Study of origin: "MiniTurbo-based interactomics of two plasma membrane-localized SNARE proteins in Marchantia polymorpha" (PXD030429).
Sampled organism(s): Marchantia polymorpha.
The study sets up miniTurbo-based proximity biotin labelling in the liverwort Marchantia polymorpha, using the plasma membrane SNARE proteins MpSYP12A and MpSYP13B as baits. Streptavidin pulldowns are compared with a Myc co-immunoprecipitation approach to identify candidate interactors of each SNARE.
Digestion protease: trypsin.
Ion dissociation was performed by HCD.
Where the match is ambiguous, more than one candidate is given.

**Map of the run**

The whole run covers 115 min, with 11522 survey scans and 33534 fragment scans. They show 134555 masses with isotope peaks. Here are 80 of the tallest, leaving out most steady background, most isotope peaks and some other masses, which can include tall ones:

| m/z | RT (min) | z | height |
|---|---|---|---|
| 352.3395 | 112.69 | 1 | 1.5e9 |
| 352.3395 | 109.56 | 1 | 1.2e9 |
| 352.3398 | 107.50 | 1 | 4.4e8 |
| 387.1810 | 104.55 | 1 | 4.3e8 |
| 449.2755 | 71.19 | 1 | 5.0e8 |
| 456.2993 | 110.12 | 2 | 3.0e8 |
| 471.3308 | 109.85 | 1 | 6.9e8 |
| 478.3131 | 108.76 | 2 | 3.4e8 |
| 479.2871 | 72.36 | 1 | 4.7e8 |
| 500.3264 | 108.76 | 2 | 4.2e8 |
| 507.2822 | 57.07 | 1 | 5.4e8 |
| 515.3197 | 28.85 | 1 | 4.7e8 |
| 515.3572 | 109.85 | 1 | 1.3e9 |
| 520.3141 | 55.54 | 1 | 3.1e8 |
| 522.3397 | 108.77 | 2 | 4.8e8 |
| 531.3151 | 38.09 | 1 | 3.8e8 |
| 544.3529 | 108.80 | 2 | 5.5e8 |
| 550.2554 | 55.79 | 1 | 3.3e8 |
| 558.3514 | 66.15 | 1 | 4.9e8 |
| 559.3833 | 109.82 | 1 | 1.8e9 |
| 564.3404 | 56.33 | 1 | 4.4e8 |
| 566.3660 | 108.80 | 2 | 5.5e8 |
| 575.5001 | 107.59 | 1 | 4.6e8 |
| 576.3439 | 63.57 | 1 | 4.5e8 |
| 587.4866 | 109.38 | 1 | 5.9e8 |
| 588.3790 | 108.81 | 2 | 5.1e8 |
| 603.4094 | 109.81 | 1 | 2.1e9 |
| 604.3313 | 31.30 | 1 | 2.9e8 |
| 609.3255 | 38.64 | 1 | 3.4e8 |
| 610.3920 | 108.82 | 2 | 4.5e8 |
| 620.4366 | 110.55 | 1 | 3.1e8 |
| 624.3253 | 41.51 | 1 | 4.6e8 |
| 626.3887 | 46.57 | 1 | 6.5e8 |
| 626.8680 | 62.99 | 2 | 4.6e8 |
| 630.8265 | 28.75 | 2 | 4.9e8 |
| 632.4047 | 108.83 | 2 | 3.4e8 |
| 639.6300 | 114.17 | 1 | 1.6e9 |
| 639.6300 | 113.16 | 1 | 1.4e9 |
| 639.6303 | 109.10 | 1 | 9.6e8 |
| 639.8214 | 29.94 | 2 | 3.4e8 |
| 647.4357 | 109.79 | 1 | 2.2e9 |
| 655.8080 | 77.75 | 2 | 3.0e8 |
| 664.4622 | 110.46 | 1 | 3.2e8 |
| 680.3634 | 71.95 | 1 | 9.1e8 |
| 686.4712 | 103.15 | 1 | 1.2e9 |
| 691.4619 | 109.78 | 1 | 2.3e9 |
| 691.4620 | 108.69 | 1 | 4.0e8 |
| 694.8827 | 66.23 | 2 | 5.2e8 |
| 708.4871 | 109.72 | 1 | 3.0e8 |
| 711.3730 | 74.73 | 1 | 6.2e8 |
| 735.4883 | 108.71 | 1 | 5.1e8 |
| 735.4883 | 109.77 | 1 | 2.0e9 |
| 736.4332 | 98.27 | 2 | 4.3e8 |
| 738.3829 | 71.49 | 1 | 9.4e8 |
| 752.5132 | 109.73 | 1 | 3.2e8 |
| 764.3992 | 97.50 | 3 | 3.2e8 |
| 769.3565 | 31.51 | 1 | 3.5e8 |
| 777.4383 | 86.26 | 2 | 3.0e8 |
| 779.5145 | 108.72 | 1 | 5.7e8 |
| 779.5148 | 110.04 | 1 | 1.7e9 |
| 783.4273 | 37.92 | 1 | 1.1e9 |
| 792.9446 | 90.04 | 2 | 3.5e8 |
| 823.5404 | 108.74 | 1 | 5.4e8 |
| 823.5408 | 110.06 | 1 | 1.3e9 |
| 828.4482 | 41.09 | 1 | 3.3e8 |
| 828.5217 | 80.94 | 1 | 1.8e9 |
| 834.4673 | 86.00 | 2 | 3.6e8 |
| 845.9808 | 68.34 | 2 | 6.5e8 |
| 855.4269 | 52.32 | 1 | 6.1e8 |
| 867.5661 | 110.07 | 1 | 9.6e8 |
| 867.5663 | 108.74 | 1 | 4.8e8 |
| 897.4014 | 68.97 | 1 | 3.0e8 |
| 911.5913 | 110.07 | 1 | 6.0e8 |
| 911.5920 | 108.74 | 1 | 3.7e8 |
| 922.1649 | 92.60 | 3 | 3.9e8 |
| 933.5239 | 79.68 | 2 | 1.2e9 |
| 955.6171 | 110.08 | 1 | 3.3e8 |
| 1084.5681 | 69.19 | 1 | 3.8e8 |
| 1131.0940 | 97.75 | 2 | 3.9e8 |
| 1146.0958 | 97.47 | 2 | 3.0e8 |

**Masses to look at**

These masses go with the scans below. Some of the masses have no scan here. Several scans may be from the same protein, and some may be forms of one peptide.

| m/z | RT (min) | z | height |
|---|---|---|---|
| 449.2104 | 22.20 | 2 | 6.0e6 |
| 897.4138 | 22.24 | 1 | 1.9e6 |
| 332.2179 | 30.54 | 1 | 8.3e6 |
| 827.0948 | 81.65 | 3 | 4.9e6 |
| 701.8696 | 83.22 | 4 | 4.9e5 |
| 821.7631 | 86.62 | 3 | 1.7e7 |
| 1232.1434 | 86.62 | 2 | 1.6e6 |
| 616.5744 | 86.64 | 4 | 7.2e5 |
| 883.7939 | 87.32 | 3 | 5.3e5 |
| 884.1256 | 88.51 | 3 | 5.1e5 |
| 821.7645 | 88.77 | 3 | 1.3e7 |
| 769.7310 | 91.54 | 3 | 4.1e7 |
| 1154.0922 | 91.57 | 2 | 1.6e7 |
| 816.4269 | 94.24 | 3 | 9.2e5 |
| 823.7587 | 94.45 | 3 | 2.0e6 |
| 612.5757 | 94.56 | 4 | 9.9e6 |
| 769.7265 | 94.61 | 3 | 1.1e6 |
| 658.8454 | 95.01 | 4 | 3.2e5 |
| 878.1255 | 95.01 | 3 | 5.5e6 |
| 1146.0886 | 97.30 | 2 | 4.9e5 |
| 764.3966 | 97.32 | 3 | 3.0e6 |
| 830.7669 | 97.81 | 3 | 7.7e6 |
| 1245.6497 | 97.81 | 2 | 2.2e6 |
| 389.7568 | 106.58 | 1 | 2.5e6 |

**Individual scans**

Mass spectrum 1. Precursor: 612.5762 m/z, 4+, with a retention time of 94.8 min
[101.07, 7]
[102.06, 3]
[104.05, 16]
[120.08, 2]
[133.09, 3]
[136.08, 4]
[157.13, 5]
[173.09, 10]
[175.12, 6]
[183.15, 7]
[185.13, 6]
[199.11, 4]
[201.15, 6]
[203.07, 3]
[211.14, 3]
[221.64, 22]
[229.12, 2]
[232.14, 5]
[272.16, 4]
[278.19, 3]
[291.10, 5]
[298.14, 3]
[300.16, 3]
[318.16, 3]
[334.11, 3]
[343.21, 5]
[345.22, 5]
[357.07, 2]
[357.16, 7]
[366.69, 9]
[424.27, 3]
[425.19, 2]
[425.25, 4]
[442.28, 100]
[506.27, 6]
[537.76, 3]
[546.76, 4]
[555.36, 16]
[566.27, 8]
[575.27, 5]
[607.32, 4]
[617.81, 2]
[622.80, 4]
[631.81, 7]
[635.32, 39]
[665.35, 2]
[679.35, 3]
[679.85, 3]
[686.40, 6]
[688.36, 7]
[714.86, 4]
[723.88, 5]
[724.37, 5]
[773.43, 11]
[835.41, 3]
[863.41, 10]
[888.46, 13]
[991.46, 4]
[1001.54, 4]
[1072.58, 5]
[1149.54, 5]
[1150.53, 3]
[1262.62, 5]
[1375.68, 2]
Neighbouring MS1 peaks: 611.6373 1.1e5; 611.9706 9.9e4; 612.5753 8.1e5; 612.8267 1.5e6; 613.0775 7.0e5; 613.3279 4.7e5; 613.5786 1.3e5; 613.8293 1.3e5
Matched peaks: y1 at 175.12 | y2 at 232.14 | y3 at 345.22 | y4 at 442.28 | y4^2+ at 221.64 | y5 at 555.36 | y5^2+ at 278.19 | y6 at 686.40 | y7 at 773.43 | y8 at 888.46 | y9 at 1001.54 | y10 at 1072.58 | b3 at 343.21 | b4 at 506.27 | b5 at 635.32 | b5^2+ at 318.16 | b6^2+ at 366.69 | b7 at 863.41 | b8 at 991.46 | b9^2+ at 546.76 | b10 at 1149.54 | b10^2+ at 575.27 | b11 at 1262.62 | b11^2+ at 631.81 | b12^2+ at 688.36 | b13^2+ at 723.88 | y4-H2O at 424.27 | y4-NH3 at 425.25 | b9-H2O^2+ at 537.76 | b10-H2O^2+ at 566.27 | b11-H2O^2+ at 622.80 | b12-H2O^2+ at 679.35 | b12-NH3^2+ at 679.85 | b13-H2O^2+ at 714.86 | a5 at 607.32 | a7 at 835.41 | internal IA-CO at 157.13 | internal IP-CO at 183.15 | internal IA at 185.13 | internal DS at 203.07 | internal IP at 211.14 | internal ID at 229.12 | internal TGL at 272.16 | internal AID at 300.16 | internal DSM at 334.11 | internal PMQ at 357.16 | imm. Q at 101.07 | imm. E at 102.06 | imm. M at 104.05 | imm. Y at 136.08
Rank 1: RSVYEPMQTGLIAIDSMIPIGR, secure

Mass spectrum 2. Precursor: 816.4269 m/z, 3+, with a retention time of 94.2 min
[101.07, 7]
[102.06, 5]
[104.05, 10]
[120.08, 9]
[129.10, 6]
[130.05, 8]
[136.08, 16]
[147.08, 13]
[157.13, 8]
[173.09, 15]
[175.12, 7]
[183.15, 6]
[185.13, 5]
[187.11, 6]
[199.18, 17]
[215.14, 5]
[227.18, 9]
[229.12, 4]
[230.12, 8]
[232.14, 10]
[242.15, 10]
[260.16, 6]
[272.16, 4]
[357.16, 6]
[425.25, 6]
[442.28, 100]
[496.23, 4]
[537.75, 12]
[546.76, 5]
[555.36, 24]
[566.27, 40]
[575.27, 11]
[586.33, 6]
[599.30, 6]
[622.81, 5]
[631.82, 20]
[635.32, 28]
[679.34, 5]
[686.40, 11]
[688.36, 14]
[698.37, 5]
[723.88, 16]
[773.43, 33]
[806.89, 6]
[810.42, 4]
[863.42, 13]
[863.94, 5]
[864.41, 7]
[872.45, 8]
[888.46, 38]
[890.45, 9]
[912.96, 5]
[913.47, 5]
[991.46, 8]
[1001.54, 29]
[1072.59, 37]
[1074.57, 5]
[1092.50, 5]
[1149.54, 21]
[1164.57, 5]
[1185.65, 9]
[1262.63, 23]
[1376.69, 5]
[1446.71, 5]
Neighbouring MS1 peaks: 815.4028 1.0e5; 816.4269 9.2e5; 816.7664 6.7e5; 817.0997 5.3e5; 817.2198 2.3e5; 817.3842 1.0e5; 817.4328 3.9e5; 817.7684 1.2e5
The same neutral mass as scan 1, at another charge. Recurring here: scan 1's y2, y4, y5, y6, y7, y8, y9 and y10.
Matched peaks: y1 at 175.12 | y2 at 232.14 | y4 at 442.28 | y5 at 555.36 | y6 at 686.40 | y7 at 773.43 | y8 at 888.46 | y9 at 1001.54 | y10 at 1072.59 | y11 at 1185.65 | b5 at 635.32 | b7 at 863.42 | b8 at 991.46 | b8^2+ at 496.23 | b9 at 1092.50 | b9^2+ at 546.76 | b10 at 1149.54 | b10^2+ at 575.27 | b11 at 1262.63 | b11^2+ at 631.82 | b12^2+ at 688.36 | b13^2+ at 723.88 | y4-NH3 at 425.25 | b9-H2O^2+ at 537.75 | b10-H2O^2+ at 566.27 | b11-H2O^2+ at 622.81 | b12-H2O^2+ at 679.34 | b16-H2O^2+ at 872.45 | p-H2O^3+ at 810.42 | internal IA-CO at 157.13 | internal IA at 185.13 | internal SV at 187.11 | internal LI-CO at 199.18 | internal LI at 227.18 | internal ID at 229.12 | internal QT at 230.12 | internal TGL at 272.16 | internal PMQ at 357.16 | imm. Q at 101.07 | imm. E at 102.06 | imm. M at 104.05 | imm. Y at 136.08
Rank 1: RSVYEPMQTGLIAIDSMIPIGR, probable

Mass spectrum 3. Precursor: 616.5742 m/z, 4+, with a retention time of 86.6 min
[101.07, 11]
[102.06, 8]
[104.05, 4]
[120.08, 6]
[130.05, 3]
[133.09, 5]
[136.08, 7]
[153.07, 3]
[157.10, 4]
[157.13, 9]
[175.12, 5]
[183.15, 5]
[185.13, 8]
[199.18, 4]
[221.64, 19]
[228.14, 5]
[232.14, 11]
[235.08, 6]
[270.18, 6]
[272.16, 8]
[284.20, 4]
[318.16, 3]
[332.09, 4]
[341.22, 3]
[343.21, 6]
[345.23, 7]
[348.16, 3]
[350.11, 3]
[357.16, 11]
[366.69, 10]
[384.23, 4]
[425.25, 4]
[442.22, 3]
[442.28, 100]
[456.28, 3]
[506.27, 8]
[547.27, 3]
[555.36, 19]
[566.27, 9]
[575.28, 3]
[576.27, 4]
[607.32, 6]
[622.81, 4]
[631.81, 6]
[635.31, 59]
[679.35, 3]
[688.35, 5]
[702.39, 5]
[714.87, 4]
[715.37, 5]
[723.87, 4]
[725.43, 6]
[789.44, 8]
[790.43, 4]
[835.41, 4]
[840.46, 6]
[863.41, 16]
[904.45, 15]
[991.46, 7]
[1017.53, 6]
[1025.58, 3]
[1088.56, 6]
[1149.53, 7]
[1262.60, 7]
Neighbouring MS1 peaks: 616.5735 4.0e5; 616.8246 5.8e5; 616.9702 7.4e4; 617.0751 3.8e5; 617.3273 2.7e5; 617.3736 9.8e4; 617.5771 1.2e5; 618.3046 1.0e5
Against scan 1, this peptide measures about 15.99 Da heavier. The peaks in common include that scan's b12^2+, b13^2+, y1, y2, y3, y4, y4^2+ and y5. Moved by the same mass: that scan's y6 to 702.39, y7 to 789.44, y8 to 904.45, y9 to 1017.53, y10 to 1088.56.
Matched peaks: y1 at 175.12 | y2 at 232.14 | y3 at 345.23 | y4 at 442.28 | y4^2+ at 221.64 | y5 at 555.36 | y6 at 702.39 | y7 at 789.44 | y8 at 904.45 | y9 at 1017.53 | y10 at 1088.56 | b3 at 343.21 | b4 at 506.27 | b5 at 635.31 | b5^2+ at 318.16 | b6^2+ at 366.69 | b7 at 863.41 | b8 at 991.46 | b10 at 1149.53 | b10^2+ at 575.28 | b11 at 1262.60 | b11^2+ at 631.81 | b12^2+ at 688.35 | b13^2+ at 723.87 | y4-NH3 at 425.25 | y7-CH4SO at 725.43 | y8-CH4SO at 840.46 | b10-H2O^2+ at 566.27 | b11-H2O^2+ at 622.81 | b12-H2O^2+ at 679.35 | b13-H2O^2+ at 714.87 | b13-NH3^2+ at 715.37 | a5 at 607.32 | a7 at 835.41 | internal IA-CO at 157.13 | internal IA at 185.13 | internal SM[Oxidation] at 235.08 | internal TGL at 272.16 | internal GLI at 284.20 | internal SM[Oxidation]I at 348.16 | internal PMQ at 357.16 | imm. Q at 101.07 | imm. E at 102.06 | imm. M at 104.05 | imm. Y at 136.08
Rank 1: RSVYEPMQTGLIAIDSM[Oxidation]IPIGR, secure

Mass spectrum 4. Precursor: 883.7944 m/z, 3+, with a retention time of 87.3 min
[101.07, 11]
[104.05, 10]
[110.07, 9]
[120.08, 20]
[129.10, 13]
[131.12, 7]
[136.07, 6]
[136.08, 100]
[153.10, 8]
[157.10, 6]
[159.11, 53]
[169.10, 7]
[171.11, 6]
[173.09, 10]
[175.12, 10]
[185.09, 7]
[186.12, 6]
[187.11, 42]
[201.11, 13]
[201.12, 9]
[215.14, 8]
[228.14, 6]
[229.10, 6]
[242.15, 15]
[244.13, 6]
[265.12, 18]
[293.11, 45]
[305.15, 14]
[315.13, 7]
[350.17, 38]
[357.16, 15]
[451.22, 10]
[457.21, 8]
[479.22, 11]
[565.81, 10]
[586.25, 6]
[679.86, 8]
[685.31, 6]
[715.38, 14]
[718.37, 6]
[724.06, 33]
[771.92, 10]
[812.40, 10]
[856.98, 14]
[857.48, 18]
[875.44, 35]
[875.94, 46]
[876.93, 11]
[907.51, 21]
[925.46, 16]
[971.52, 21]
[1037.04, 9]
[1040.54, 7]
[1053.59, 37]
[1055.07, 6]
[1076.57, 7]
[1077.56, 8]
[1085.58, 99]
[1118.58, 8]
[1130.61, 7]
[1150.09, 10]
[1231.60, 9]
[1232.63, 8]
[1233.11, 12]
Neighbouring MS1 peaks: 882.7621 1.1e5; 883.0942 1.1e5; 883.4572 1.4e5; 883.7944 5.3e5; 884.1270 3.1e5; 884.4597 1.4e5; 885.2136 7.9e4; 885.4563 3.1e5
Matched peaks: y1 at 175.12 | y10 at 1130.61 | y10^2+ at 565.81 | y12^2+ at 679.86 | y13^2+ at 715.38 | y14^2+ at 771.92 | y16^2+ at 856.98 | y17^2+ at 907.51 | y18^2+ at 971.52 | y19^2+ at 1037.04 | y20^2+ at 1085.58 | y21^2+ at 1150.09 | b2 at 187.11 | b3 at 350.17 | b4 at 479.22 | y20-H2O^2+ at 1076.57 | b2-H2O at 169.10 | a2 at 159.11 | a4 at 451.22 | internal GL at 171.11 | internal PM-CO at 201.11 | internal PM at 229.10 | internal YE-CO at 265.12 | internal YE at 293.11 | internal PMQ at 357.16 | imm. Q at 101.07 | imm. M at 104.05 | imm. Y at 136.08 | y16^2+ isotope at 857.48
Rank 1: SVYEPMQTGLIAIDSM[Oxidation]IPIGRGQR isolated at M+1, secure

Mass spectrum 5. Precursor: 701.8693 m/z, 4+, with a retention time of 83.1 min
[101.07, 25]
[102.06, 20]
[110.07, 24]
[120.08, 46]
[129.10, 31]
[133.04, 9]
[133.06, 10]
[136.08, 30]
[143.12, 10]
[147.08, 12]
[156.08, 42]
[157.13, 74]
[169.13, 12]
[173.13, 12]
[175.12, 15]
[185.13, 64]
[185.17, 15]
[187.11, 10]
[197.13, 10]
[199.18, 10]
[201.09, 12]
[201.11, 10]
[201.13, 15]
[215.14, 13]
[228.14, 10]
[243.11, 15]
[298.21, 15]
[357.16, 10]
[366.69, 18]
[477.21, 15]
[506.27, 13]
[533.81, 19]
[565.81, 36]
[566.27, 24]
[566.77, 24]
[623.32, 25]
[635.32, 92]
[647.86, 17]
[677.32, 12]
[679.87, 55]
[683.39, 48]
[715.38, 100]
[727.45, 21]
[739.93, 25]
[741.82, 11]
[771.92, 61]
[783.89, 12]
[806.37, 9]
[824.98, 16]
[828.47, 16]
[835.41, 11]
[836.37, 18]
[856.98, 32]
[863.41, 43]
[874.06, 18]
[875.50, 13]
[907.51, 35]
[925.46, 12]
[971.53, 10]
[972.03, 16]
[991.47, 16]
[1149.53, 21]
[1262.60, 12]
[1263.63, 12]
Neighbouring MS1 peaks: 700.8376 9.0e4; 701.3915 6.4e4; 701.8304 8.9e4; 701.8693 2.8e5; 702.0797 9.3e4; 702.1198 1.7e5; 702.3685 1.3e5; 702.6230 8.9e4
Against scan 3, this peptide measures about 341.18 Da heavier. Recurring here: scan 3's b4, b5, b6^2+, b7, b8, b10 and y1.
Matched peaks: y1 at 175.12 | y10^2+ at 565.81 | y11^2+ at 623.32 | y12^2+ at 679.87 | y13^2+ at 715.38 | y14^2+ at 771.92 | y15^2+ at 828.47 | y16^2+ at 856.98 | y17^2+ at 907.51 | y18^2+ at 971.53 | b4 at 506.27 | b5 at 635.32 | b6^2+ at 366.69 | b7 at 863.41 | b8 at 991.47 | b10 at 1149.53 | y10-CH4SO^2+ at 533.81 | y12-CH4SO^2+ at 647.86 | y13-CH4SO^2+ at 683.39 | y14-CH4SO^2+ at 739.93 | y16-CH4SO^2+ at 824.98 | y17-CH4SO^2+ at 875.50 | b10-H2O^2+ at 566.27 | b10-NH3^2+ at 566.77 | a7 at 835.41 | internal IA-CO at 157.13 | internal IA at 185.13 | internal SV at 187.11 | internal LIA at 298.21 | internal PMQ at 357.16 | imm. Q at 101.07 | imm. E at 102.06 | imm. Y at 136.08 | y18^2+ isotope at 972.03
Rank 1: RSVYEPMQTGLIAIDSM[Oxidation]IPIGRGQR, secure

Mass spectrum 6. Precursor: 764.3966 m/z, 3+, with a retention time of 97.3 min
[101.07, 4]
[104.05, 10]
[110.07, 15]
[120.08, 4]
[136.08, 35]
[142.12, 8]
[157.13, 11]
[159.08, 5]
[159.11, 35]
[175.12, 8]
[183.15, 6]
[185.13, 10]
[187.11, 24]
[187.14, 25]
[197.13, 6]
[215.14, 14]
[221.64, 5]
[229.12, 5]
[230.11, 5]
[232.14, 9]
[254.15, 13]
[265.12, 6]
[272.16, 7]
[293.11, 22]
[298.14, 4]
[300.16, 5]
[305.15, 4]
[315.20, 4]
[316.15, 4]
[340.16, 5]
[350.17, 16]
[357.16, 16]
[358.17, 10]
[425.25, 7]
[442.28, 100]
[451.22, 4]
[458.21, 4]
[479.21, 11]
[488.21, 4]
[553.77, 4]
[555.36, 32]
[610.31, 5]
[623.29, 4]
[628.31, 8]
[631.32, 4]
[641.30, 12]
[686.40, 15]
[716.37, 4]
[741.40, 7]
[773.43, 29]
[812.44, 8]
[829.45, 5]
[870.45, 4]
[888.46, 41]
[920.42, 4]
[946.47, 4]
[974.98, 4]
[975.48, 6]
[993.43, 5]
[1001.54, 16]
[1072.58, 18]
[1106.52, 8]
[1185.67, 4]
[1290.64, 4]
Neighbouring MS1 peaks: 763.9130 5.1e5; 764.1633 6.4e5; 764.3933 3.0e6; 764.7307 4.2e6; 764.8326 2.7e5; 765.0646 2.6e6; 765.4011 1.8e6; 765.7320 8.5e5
Relative to scan 2, this peptide measures about 156.09 Da lighter. Shared peaks include scan 2's y4, y5, y6, y7, y8, y9, y10 and y11. Shifted by that mass: that scan's b5 to 479.21 (b4 here), b10 to 993.43 (b9 here), b11 to 1106.52 (b10 here).
Matched peaks: y1 at 175.12 | y2 at 232.14 | y4 at 442.28 | y4^2+ at 221.64 | y5 at 555.36 | y6 at 686.40 | y7 at 773.43 | y8 at 888.46 | y9 at 1001.54 | y10 at 1072.58 | y11 at 1185.67 | b2 at 187.11 | b3 at 350.17 | b4 at 479.21 | b9 at 993.43 | b10 at 1106.52 | b12 at 1290.64 | y4-NH3 at 425.25 | y8-H2O at 870.45 | a2 at 159.11 | a4 at 451.22 | internal IA-CO at 157.13 | internal TG at 159.08 | internal IA at 185.13 | internal ID at 229.12 | internal QT at 230.11 | internal TGL-H2O at 254.15 | internal YE-CO at 265.12 | internal TGL at 272.16 | internal YE at 293.11 | internal IDS-H2O at 298.14 | internal AID at 300.16 | internal IDS at 316.15 | internal PMQ at 357.16 | internal PMQT at 458.21 | internal PMQTGL at 628.31 | imm. Q at 101.07 | imm. M at 104.05 | imm. Y at 136.08
Rank 1: SVYEPMQTGLIAIDSMIPIGR, secure

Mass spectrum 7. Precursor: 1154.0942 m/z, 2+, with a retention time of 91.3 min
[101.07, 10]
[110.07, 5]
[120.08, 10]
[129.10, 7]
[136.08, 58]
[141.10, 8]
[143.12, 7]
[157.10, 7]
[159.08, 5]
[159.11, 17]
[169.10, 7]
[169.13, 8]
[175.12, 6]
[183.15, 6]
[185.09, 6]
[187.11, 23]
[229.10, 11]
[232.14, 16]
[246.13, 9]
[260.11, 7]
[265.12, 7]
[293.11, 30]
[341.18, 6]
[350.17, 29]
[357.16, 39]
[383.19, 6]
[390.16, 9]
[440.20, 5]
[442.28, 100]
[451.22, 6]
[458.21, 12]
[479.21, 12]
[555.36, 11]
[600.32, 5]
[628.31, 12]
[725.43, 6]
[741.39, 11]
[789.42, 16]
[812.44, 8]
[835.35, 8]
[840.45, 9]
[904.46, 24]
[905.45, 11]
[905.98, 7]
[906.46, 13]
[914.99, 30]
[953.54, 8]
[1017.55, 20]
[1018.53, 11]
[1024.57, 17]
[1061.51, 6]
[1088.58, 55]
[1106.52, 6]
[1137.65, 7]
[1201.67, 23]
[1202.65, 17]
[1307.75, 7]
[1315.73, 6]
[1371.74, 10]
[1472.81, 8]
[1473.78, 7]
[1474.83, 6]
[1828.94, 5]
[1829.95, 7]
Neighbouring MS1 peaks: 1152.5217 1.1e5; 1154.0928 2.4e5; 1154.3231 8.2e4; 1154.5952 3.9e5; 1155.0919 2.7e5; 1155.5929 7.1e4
Relative to scan 6, the neutral mass is about 16.01 Da heavier. Shared peaks include scan 6's b2, b3, b4, b10, y1, y2, y4 and y5. Moved by the same mass: scan 6's y7 to 789.42, y8 to 904.46, y9 to 1017.55, y10 to 1088.58, y11 to 1201.67.
Matched peaks: y1 at 175.12 | y2 at 232.14 | y4 at 442.28 | y5 at 555.36 | y7 at 789.42 | y8 at 904.46 | y9 at 1017.55 | y10 at 1088.58 | y11 at 1201.67 | y14 at 1472.81 | y17^2+ at 914.99 | b2 at 187.11 | b3 at 350.17 | b4 at 479.21 | b10 at 1106.52 | y7-CH4SO at 725.43 | y8-CH4SO at 840.45 | y9-CH4SO at 953.54 | y17-H2O^2+ at 905.98 | y17-NH3^2+ at 906.46 | b2-H2O at 169.10 | a2 at 159.11 | a4 at 451.22 | internal TG at 159.08 | internal PM at 229.10 | internal MQ at 260.11 | internal YE-CO at 265.12 | internal YE at 293.11 | internal PMQ at 357.16 | internal YEP at 390.16 | internal PMQT at 458.21 | internal PMQTGL at 628.31 | imm. Q at 101.07 | imm. Y at 136.08
Rank 1: SVYEPMQTGLIAIDSM[Oxidation]IPIGR, secure

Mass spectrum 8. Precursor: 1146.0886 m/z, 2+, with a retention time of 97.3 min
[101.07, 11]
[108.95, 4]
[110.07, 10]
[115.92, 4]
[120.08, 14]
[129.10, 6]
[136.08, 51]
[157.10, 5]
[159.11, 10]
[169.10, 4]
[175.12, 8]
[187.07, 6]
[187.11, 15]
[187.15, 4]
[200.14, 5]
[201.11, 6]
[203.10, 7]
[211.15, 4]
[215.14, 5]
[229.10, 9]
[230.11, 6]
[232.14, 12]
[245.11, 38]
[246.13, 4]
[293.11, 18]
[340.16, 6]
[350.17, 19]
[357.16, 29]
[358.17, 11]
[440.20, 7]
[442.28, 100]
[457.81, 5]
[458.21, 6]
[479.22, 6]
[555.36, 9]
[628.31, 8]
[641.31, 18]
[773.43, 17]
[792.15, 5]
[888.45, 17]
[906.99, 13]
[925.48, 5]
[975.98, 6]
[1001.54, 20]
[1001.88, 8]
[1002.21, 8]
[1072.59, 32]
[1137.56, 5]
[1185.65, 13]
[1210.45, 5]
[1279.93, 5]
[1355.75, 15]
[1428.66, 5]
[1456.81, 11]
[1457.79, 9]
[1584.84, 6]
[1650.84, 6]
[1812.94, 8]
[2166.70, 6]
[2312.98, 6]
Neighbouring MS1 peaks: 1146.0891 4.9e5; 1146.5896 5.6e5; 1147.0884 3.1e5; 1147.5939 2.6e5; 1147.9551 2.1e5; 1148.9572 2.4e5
Same neutral mass as scan 6, at another charge and at about the same time. Recurring here: that scan's y2, y4, y5, y7, y8, y9, y10 and y11.
Matched peaks: y1 at 175.12 | y2 at 232.14 | y4 at 442.28 | y5 at 555.36 | y7 at 773.43 | y8 at 888.45 | y9 at 1001.54 | y10 at 1072.59 | y11 at 1185.65 | y13 at 1355.75 | y14 at 1456.81 | y17 at 1812.94 | y17^2+ at 906.99 | b2 at 187.11 | b3 at 350.17 | b4 at 479.22 | b2-H2O at 169.10 | a2 at 159.11 | p-NH3^2+ at 1137.56 | internal PM-CO at 201.11 | internal PM at 229.10 | internal QT at 230.11 | internal YE at 293.11 | internal PMQ at 357.16 | internal PMQT at 458.21 | internal PMQTGL at 628.31 | imm. Q at 101.07 | imm. Y at 136.08
Rank 1: SVYEPMQTGLIAIDSMIPIGR, secure

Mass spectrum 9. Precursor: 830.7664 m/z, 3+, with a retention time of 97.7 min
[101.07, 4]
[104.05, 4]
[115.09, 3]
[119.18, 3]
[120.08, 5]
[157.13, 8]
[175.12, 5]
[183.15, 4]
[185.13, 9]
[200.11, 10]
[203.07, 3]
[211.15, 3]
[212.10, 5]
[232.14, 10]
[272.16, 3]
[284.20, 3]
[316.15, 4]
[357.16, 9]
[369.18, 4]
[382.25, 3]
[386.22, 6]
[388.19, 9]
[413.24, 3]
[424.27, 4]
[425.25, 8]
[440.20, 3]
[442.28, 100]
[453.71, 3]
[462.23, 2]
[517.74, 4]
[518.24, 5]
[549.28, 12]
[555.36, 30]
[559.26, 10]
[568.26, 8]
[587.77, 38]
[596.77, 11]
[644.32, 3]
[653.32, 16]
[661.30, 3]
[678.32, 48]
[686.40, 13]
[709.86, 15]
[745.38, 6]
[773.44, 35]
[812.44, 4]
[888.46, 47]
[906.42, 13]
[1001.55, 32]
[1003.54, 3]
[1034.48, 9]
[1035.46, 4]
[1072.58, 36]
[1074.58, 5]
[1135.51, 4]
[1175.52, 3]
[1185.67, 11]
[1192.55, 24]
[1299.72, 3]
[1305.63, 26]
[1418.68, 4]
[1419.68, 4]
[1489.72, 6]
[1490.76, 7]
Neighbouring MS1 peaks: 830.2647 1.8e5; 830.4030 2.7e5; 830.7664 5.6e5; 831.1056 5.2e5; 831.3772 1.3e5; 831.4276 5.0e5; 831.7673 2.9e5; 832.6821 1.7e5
Against scan 1, this peptide measures about 43.00 Da heavier. Shared peaks include that scan's y2, y4, y5, y6, y7, y8, y9 and y10. Shifted by that mass, divided by the ion's charge: that scan's b3 to 386.22, b4 to 549.28, b5 to 678.32, b6^2+ to 388.19, b7 to 906.42.
Matched peaks: y1 at 175.12 | y2 at 232.14 | y4 at 442.28 | y5 at 555.36 | y6 at 686.40 | y7 at 773.44 | y8 at 888.46 | y9 at 1001.55 | y10 at 1072.58 | y11 at 1185.67 | b1 at 200.11 | b3 at 386.22 | b4 at 549.28 | b5 at 678.32 | b6^2+ at 388.19 | b7 at 906.42 | b7^2+ at 453.71 | b8 at 1034.48 | b8^2+ at 517.74 | b9 at 1135.51 | b9^2+ at 568.26 | b10 at 1192.55 | b10^2+ at 596.77 | b11 at 1305.63 | b11^2+ at 653.32 | b12^2+ at 709.86 | b13^2+ at 745.38 | y4-H2O at 424.27 | y4-NH3 at 425.25 | b5-NH3 at 661.30 | b9-H2O^2+ at 559.26 | b10-NH3 at 1175.52 | b10-H2O^2+ at 587.77 | b11-H2O^2+ at 644.32 | internal IA-CO at 157.13 | internal IP-CO at 183.15 | internal IA at 185.13 | internal DS at 203.07 | internal IP at 211.15 | internal TGL at 272.16 | internal GLI at 284.20 | internal IDS at 316.15 | internal PMQ at 357.16 | internal IAID at 413.24 | imm. Q at 101.07 | imm. M at 104.05
Rank 1: [Carbamyl]-RSVYEPMQTGLIAIDSMIPIGR, probable

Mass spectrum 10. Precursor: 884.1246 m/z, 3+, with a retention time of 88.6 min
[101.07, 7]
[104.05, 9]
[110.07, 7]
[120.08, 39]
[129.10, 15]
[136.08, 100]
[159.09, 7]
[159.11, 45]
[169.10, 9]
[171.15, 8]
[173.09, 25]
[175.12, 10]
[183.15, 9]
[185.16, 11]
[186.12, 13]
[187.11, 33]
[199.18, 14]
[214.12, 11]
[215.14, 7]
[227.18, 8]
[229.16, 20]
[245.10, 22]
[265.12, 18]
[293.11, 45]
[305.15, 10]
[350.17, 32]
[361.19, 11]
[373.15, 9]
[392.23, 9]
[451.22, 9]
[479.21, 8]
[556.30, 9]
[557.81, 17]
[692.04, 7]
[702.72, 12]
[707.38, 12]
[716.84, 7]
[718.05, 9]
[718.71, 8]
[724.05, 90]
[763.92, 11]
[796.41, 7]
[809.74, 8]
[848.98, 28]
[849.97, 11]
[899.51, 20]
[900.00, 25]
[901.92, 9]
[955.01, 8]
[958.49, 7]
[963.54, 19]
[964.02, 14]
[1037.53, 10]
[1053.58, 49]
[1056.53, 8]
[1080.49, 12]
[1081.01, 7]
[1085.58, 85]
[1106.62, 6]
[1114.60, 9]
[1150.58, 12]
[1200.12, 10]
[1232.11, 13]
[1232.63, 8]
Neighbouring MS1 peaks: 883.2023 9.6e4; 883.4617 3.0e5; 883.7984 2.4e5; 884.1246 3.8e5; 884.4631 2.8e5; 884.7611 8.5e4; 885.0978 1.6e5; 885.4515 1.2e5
Matched peaks: y1 at 175.12 | y7^2+ at 392.23 | y10^2+ at 557.81 | y13^2+ at 707.38 | y14^2+ at 763.92 | y16^2+ at 848.98 | y17^2+ at 899.51 | y18^2+ at 963.54 | y20^2+ at 1085.58 | b2 at 187.11 | b3 at 350.17 | b4 at 479.21 | y5-NH3 at 556.30 | y18-NH3^2+ at 955.01 | y20-CH4SO^2+ at 1053.58 | b2-H2O at 169.10 | a2 at 159.11 | a4 at 451.22 | internal LI-CO at 199.18 | internal LI at 227.18 | internal PM[Oxidation] at 245.10 | internal YE-CO at 265.12 | internal YE at 293.11 | internal PM[Oxidation]Q at 373.15 | imm. Q at 101.07 | imm. M at 104.05 | imm. Y at 136.08 | y17^2+ isotope at 900.00
Rank 1: SVYEPM[Oxidation]QTGLIAIDSMIPIGRGQR isolated at M+2, probable

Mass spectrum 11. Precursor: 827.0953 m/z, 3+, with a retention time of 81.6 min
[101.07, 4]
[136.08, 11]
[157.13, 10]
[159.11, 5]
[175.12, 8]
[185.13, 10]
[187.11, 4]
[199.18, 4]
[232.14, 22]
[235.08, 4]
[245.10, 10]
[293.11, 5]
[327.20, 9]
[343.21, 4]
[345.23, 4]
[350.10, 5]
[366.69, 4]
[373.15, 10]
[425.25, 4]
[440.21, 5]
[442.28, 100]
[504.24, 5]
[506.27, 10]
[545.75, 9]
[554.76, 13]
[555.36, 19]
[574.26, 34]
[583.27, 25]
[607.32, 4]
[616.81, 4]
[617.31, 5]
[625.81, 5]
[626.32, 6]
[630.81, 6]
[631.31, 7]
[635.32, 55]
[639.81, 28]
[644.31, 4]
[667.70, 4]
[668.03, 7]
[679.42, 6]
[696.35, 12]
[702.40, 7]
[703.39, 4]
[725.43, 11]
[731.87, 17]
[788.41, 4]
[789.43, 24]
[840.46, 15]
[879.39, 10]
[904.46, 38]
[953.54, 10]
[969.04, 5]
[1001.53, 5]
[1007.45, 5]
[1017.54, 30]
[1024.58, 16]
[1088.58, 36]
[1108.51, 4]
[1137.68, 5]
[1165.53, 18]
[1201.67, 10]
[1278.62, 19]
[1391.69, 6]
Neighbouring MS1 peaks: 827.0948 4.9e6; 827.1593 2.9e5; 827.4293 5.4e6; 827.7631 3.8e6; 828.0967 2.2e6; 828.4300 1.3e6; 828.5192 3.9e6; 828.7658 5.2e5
Relative to scan 3, the neutral mass is about 16.00 Da heavier. Recurring here: scan 3's y3, y4, y5, y6, y7, y8, y9 and y10. Moved by the same mass, divided by the ion's charge: that scan's b7 to 879.39, b8 to 1007.45, b10 to 1165.53, b10^2+ to 583.27, b11 to 1278.62.
Matched peaks: y1 at 175.12 | y2 at 232.14 | y3 at 345.23 | y4 at 442.28 | y5 at 555.36 | y6 at 702.40 | y7 at 789.43 | y8 at 904.46 | y9 at 1017.54 | y10 at 1088.58 | y11 at 1201.67 | b3 at 343.21 | b4 at 506.27 | b5 at 635.32 | b6^2+ at 366.69 | b7 at 879.39 | b7^2+ at 440.21 | b8 at 1007.45 | b8^2+ at 504.24 | b9 at 1108.51 | b9^2+ at 554.76 | b10 at 1165.53 | b10^2+ at 583.27 | b11 at 1278.62 | b11^2+ at 639.81 | b12 at 1391.69 | b12^2+ at 696.35 | b13^2+ at 731.87 | b14^2+ at 788.41 | y4-NH3 at 425.25 | y7-CH4SO at 725.43 | y8-CH4SO at 840.46 | y9-CH4SO at 953.54 | y10-CH4SO at 1024.58 | b5-H2O at 617.31 | b9-H2O^2+ at 545.75 | b10-H2O^2+ at 574.26 | b11-H2O^2+ at 630.81 | a5 at 607.32 | internal IA-CO at 157.13 | internal SV-CO at 159.11 | internal IA at 185.13 | internal SV at 187.11 | internal SM[Oxidation] at 235.08 | internal PM[Oxidation] at 245.10 | internal YE at 293.11 | internal DSM[Oxidation] at 350.10 | internal PM[Oxidation]Q at 373.15 | internal PM[Oxidation]QTGL at 644.31 | imm. Q at 101.07 | imm. Y at 136.08 | b11-H2O^2+ isotope at 631.31
Rank 1: RSVYEPM[Oxidation]QTGLIAIDSM[Oxidation]IPIGR, secure

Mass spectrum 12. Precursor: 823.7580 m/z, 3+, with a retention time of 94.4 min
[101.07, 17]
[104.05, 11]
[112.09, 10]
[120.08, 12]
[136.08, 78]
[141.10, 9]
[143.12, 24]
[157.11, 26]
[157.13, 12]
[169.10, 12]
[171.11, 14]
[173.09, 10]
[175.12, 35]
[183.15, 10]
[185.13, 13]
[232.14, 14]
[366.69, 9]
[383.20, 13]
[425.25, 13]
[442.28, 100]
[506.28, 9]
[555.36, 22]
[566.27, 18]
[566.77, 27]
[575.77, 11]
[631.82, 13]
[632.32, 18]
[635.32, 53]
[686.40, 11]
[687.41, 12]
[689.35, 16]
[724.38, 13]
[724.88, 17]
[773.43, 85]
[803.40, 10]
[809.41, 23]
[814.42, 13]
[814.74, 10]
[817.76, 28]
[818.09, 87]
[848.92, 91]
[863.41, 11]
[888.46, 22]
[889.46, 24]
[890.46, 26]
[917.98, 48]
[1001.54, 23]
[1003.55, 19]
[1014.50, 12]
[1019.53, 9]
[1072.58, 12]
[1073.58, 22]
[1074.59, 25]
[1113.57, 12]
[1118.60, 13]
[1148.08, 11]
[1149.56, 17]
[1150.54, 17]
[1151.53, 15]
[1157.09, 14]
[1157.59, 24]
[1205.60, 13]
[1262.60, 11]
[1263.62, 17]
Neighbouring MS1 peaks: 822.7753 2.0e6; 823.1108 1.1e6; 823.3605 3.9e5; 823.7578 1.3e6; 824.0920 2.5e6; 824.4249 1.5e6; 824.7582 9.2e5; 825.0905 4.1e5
Matched peaks: nothing assigned
Rank 1: unidentified

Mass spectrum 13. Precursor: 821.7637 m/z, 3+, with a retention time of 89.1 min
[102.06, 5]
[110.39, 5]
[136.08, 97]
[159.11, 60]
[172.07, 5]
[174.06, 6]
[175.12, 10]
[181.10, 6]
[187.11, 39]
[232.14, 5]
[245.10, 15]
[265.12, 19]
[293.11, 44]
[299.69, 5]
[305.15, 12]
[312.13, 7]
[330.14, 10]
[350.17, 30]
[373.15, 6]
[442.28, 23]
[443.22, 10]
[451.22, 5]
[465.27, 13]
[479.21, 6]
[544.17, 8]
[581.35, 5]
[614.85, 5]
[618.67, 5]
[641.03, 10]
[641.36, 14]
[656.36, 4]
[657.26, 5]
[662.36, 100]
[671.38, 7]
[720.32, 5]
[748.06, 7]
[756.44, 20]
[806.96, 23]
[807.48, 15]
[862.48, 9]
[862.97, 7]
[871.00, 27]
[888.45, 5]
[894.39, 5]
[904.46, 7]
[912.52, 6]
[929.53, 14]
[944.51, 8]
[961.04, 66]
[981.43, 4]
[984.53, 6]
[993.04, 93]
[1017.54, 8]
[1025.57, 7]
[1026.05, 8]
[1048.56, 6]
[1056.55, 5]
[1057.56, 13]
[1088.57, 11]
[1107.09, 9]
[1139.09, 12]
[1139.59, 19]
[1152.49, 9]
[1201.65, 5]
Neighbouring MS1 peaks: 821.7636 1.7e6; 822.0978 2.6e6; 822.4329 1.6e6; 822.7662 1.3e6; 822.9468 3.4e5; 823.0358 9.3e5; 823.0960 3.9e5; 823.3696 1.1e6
Matched peaks: nothing assigned
Rank 1: no confident match

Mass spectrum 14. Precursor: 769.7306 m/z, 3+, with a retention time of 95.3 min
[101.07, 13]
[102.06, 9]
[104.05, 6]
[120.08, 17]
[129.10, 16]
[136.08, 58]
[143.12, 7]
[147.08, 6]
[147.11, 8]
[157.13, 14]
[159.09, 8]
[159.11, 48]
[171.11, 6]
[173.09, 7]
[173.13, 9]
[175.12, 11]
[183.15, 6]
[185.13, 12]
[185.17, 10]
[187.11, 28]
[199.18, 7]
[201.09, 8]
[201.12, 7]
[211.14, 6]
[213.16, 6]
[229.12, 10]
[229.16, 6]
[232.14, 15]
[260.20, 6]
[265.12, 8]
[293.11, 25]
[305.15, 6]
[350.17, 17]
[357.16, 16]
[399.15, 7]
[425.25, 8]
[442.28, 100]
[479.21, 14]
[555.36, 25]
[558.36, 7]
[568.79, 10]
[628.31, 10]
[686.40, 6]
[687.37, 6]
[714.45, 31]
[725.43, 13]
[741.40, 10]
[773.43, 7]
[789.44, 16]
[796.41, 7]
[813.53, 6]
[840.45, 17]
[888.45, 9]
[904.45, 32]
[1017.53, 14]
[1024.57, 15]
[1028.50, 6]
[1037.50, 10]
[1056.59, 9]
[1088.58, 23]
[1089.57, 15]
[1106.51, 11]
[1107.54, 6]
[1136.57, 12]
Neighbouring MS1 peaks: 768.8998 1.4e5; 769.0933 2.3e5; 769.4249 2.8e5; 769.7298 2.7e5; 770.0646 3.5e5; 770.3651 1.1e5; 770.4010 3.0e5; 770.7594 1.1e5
The same neutral mass as scan 7, in a different charge state, but 4 min later. Shared peaks include scan 7's y1, y2, y4, y5, y7, y8, y9 and y10.
Matched peaks: y1 at 175.12 | y2 at 232.14 | y4 at 442.28 | y5 at 555.36 | y7 at 789.44 | y8 at 904.45 | y9 at 1017.53 | y10 at 1088.58 | b2 at 187.11 | b3 at 350.17 | b4 at 479.21 | b10 at 1106.51 | y4-NH3 at 425.25 | y7-CH4SO at 725.43 | y8-CH4SO at 840.45 | a2 at 159.11 | internal GL-CO at 143.12 | internal IA-CO at 157.13 | internal GL at 171.11 | internal IP-CO at 183.15 | internal IA at 185.13 | internal ID-CO at 201.12 | internal IP at 211.14 | internal ID at 229.12 | internal YE-CO at 265.12 | internal YE at 293.11 | internal PMQ at 357.16 | imm. Q at 101.07 | imm. E at 102.06 | imm. M at 104.05 | imm. Y at 136.08
Rank 1: SVYEPMQTGLIAIDSM[Oxidation]IPIGR, secure

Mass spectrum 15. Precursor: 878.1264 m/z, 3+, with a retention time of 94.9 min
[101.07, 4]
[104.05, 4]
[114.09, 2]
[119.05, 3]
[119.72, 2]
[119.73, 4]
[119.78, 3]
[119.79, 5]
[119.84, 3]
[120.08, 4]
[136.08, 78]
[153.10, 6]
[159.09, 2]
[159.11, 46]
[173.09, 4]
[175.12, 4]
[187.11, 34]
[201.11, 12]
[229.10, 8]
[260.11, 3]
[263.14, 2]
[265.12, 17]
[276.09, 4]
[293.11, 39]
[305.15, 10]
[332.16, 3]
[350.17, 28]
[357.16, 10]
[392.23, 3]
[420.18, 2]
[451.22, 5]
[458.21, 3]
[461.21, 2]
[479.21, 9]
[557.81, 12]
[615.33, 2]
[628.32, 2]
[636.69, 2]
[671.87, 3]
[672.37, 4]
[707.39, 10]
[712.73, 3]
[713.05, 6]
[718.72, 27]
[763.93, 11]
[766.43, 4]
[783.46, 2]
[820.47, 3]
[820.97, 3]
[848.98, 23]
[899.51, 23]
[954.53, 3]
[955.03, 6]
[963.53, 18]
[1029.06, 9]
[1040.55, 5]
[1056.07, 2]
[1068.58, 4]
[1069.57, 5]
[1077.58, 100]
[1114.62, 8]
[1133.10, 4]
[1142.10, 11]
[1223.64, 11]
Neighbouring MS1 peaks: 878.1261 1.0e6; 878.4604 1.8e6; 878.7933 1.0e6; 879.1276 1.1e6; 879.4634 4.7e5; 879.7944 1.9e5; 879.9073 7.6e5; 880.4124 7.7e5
Compared with scan 6, the neutral mass is about 341.19 Da heavier. The peaks in common include that scan's b2, b3, b4 and y1. Shifted by that mass, divided by the ion's charge: that scan's y4 to 783.46 (y7 here), y4^2+ to 392.23 (y7^2+ here), y7 to 1114.62 (y10 here).
Matched peaks: y1 at 175.12 | y7 at 783.46 | y7^2+ at 392.23 | y10 at 1114.62 | y10^2+ at 557.81 | y11^2+ at 615.33 | y12^2+ at 671.87 | y13^2+ at 707.39 | y14^2+ at 763.93 | y15^2+ at 820.47 | y16^2+ at 848.98 | y17^2+ at 899.51 | y18^2+ at 963.53 | y19^2+ at 1029.06 | y20^2+ at 1077.58 | y21^2+ at 1142.10 | y22^2+ at 1223.64 | b2 at 187.11 | b3 at 350.17 | b4 at 479.21 | y7-NH3 at 766.43 | y18-H2O^2+ at 954.53 | y18-NH3^2+ at 955.03 | y20-H2O^2+ at 1068.58 | y21-H2O^2+ at 1133.10 | b3-H2O at 332.16 | b4-H2O at 461.21 | a2 at 159.11 | a4 at 451.22 | internal PM-CO at 201.11 | internal PM at 229.10 | internal MQ at 260.11 | internal VY at 263.14 | internal YE-CO at 265.12 | internal YE at 293.11 | internal PMQ at 357.16 | internal PMQT at 458.21 | imm. Q at 101.07 | imm. M at 104.05 | imm. Y at 136.08 | y12^2+ isotope at 672.37 | y15^2+ isotope at 820.97
Rank 1: SVYEPMQTGLIAIDSMIPIGRGQR, secure

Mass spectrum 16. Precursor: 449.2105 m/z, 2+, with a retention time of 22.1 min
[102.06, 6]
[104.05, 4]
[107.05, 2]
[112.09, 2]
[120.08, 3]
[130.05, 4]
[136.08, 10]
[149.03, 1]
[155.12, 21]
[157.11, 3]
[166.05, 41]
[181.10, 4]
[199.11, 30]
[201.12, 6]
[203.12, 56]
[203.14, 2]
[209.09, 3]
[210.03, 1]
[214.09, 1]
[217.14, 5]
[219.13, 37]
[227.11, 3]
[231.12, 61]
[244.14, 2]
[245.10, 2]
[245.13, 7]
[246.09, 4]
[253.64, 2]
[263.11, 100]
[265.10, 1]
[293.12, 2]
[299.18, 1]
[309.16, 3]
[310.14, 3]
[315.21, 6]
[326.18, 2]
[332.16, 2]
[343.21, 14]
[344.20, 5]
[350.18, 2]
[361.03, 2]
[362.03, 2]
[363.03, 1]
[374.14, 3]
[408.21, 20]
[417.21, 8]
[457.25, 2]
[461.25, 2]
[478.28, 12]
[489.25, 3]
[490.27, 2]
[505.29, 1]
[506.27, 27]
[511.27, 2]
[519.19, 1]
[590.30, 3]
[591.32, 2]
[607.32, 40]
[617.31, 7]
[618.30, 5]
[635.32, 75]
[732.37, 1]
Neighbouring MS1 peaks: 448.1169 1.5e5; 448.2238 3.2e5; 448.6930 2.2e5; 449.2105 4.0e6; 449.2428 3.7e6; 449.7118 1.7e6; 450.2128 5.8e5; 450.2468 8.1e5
Compared with scan 3, this peptide measures about 1565.86 Da lighter. Shared peaks include scan 3's b3, b4 and b5.
Matched peaks: y1 at 166.05 | y2 at 263.11 | b2 at 244.14 | b3 at 343.21 | b4 at 506.27 | b4^2+ at 253.64 | b5 at 635.32 | b6 at 732.37 | y2-CH4SO at 199.11 | y2-H2O at 245.10 | y3-H2O at 374.14 | b2-NH3 at 227.11 | b3-NH3 at 326.18 | b4-NH3 at 489.25 | b5-H2O at 617.31 | b5-H2O^2+ at 309.16 | a3 at 315.21 | a4 at 478.28 | a5 at 607.32 | p-CH4SO^2+ at 417.21 | internal YE at 293.12 | internal SVY at 350.18 | imm. E at 102.06 | imm. M at 104.05 | imm. R-NH3 at 112.09 | imm. Y at 136.08
Rank 1: RSVYEPM[Oxidation], secure

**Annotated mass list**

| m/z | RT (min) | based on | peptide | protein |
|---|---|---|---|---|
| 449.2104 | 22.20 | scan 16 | RSVYEPM[Oxidation] | atpA |
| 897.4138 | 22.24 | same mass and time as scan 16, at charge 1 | RSVYEPM[Oxidation] | atpA |
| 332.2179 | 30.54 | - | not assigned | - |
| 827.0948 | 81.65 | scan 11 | RSVYEPM[Oxidation]QTGLIAIDSM[Oxidation]IPIGR | atpA |
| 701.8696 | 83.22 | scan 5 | RSVYEPMQTGLIAIDSM[Oxidation]IPIGRGQR | atpA |
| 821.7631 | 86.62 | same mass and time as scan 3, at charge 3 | RSVYEPMQTGLIAIDSM[Oxidation]IPIGR | atpA |
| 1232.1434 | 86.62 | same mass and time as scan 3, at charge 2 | RSVYEPMQTGLIAIDSM[Oxidation]IPIGR | atpA |
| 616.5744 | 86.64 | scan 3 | RSVYEPMQTGLIAIDSM[Oxidation]IPIGR | atpA |
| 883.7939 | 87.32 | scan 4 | SVYEPMQTGLIAIDSM[Oxidation]IPIGRGQR isolated at M+1 | atpA |
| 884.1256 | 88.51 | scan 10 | SVYEPM[Oxidation]QTGLIAIDSMIPIGRGQR isolated at M+2 | atpA |
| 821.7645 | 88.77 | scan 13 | not assigned | - |
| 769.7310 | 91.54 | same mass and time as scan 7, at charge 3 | SVYEPMQTGLIAIDSM[Oxidation]IPIGR | atpA |
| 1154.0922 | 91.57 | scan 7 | SVYEPMQTGLIAIDSM[Oxidation]IPIGR | atpA |
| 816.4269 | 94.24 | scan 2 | RSVYEPMQTGLIAIDSMIPIGR | atpA |
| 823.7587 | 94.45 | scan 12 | not assigned | - |
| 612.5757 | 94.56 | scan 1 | RSVYEPMQTGLIAIDSMIPIGR | atpA |
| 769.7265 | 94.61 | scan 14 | SVYEPMQTGLIAIDSM[Oxidation]IPIGR | atpA |
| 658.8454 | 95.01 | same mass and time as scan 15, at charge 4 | SVYEPMQTGLIAIDSMIPIGRGQR | atpA |
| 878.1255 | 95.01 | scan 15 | SVYEPMQTGLIAIDSMIPIGRGQR | atpA |
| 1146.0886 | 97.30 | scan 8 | SVYEPMQTGLIAIDSMIPIGR | atpA |
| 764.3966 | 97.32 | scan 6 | SVYEPMQTGLIAIDSMIPIGR | atpA |
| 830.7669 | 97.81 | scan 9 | [Carbamyl]-RSVYEPMQTGLIAIDSMIPIGR | atpA |
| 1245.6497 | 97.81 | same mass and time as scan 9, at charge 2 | [Carbamyl]-RSVYEPMQTGLIAIDSMIPIGR | atpA |
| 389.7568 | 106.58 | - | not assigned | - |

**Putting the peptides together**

- Scans 1, 2, 3, 4, 5, 6, 7, 8, 9, 10, 11, 14, 15 and 16: 5 peptides of ATP synthase subunit alpha, chloroplastic (atpA, P06283). These scans cover residues 141-165 of its 507 residues.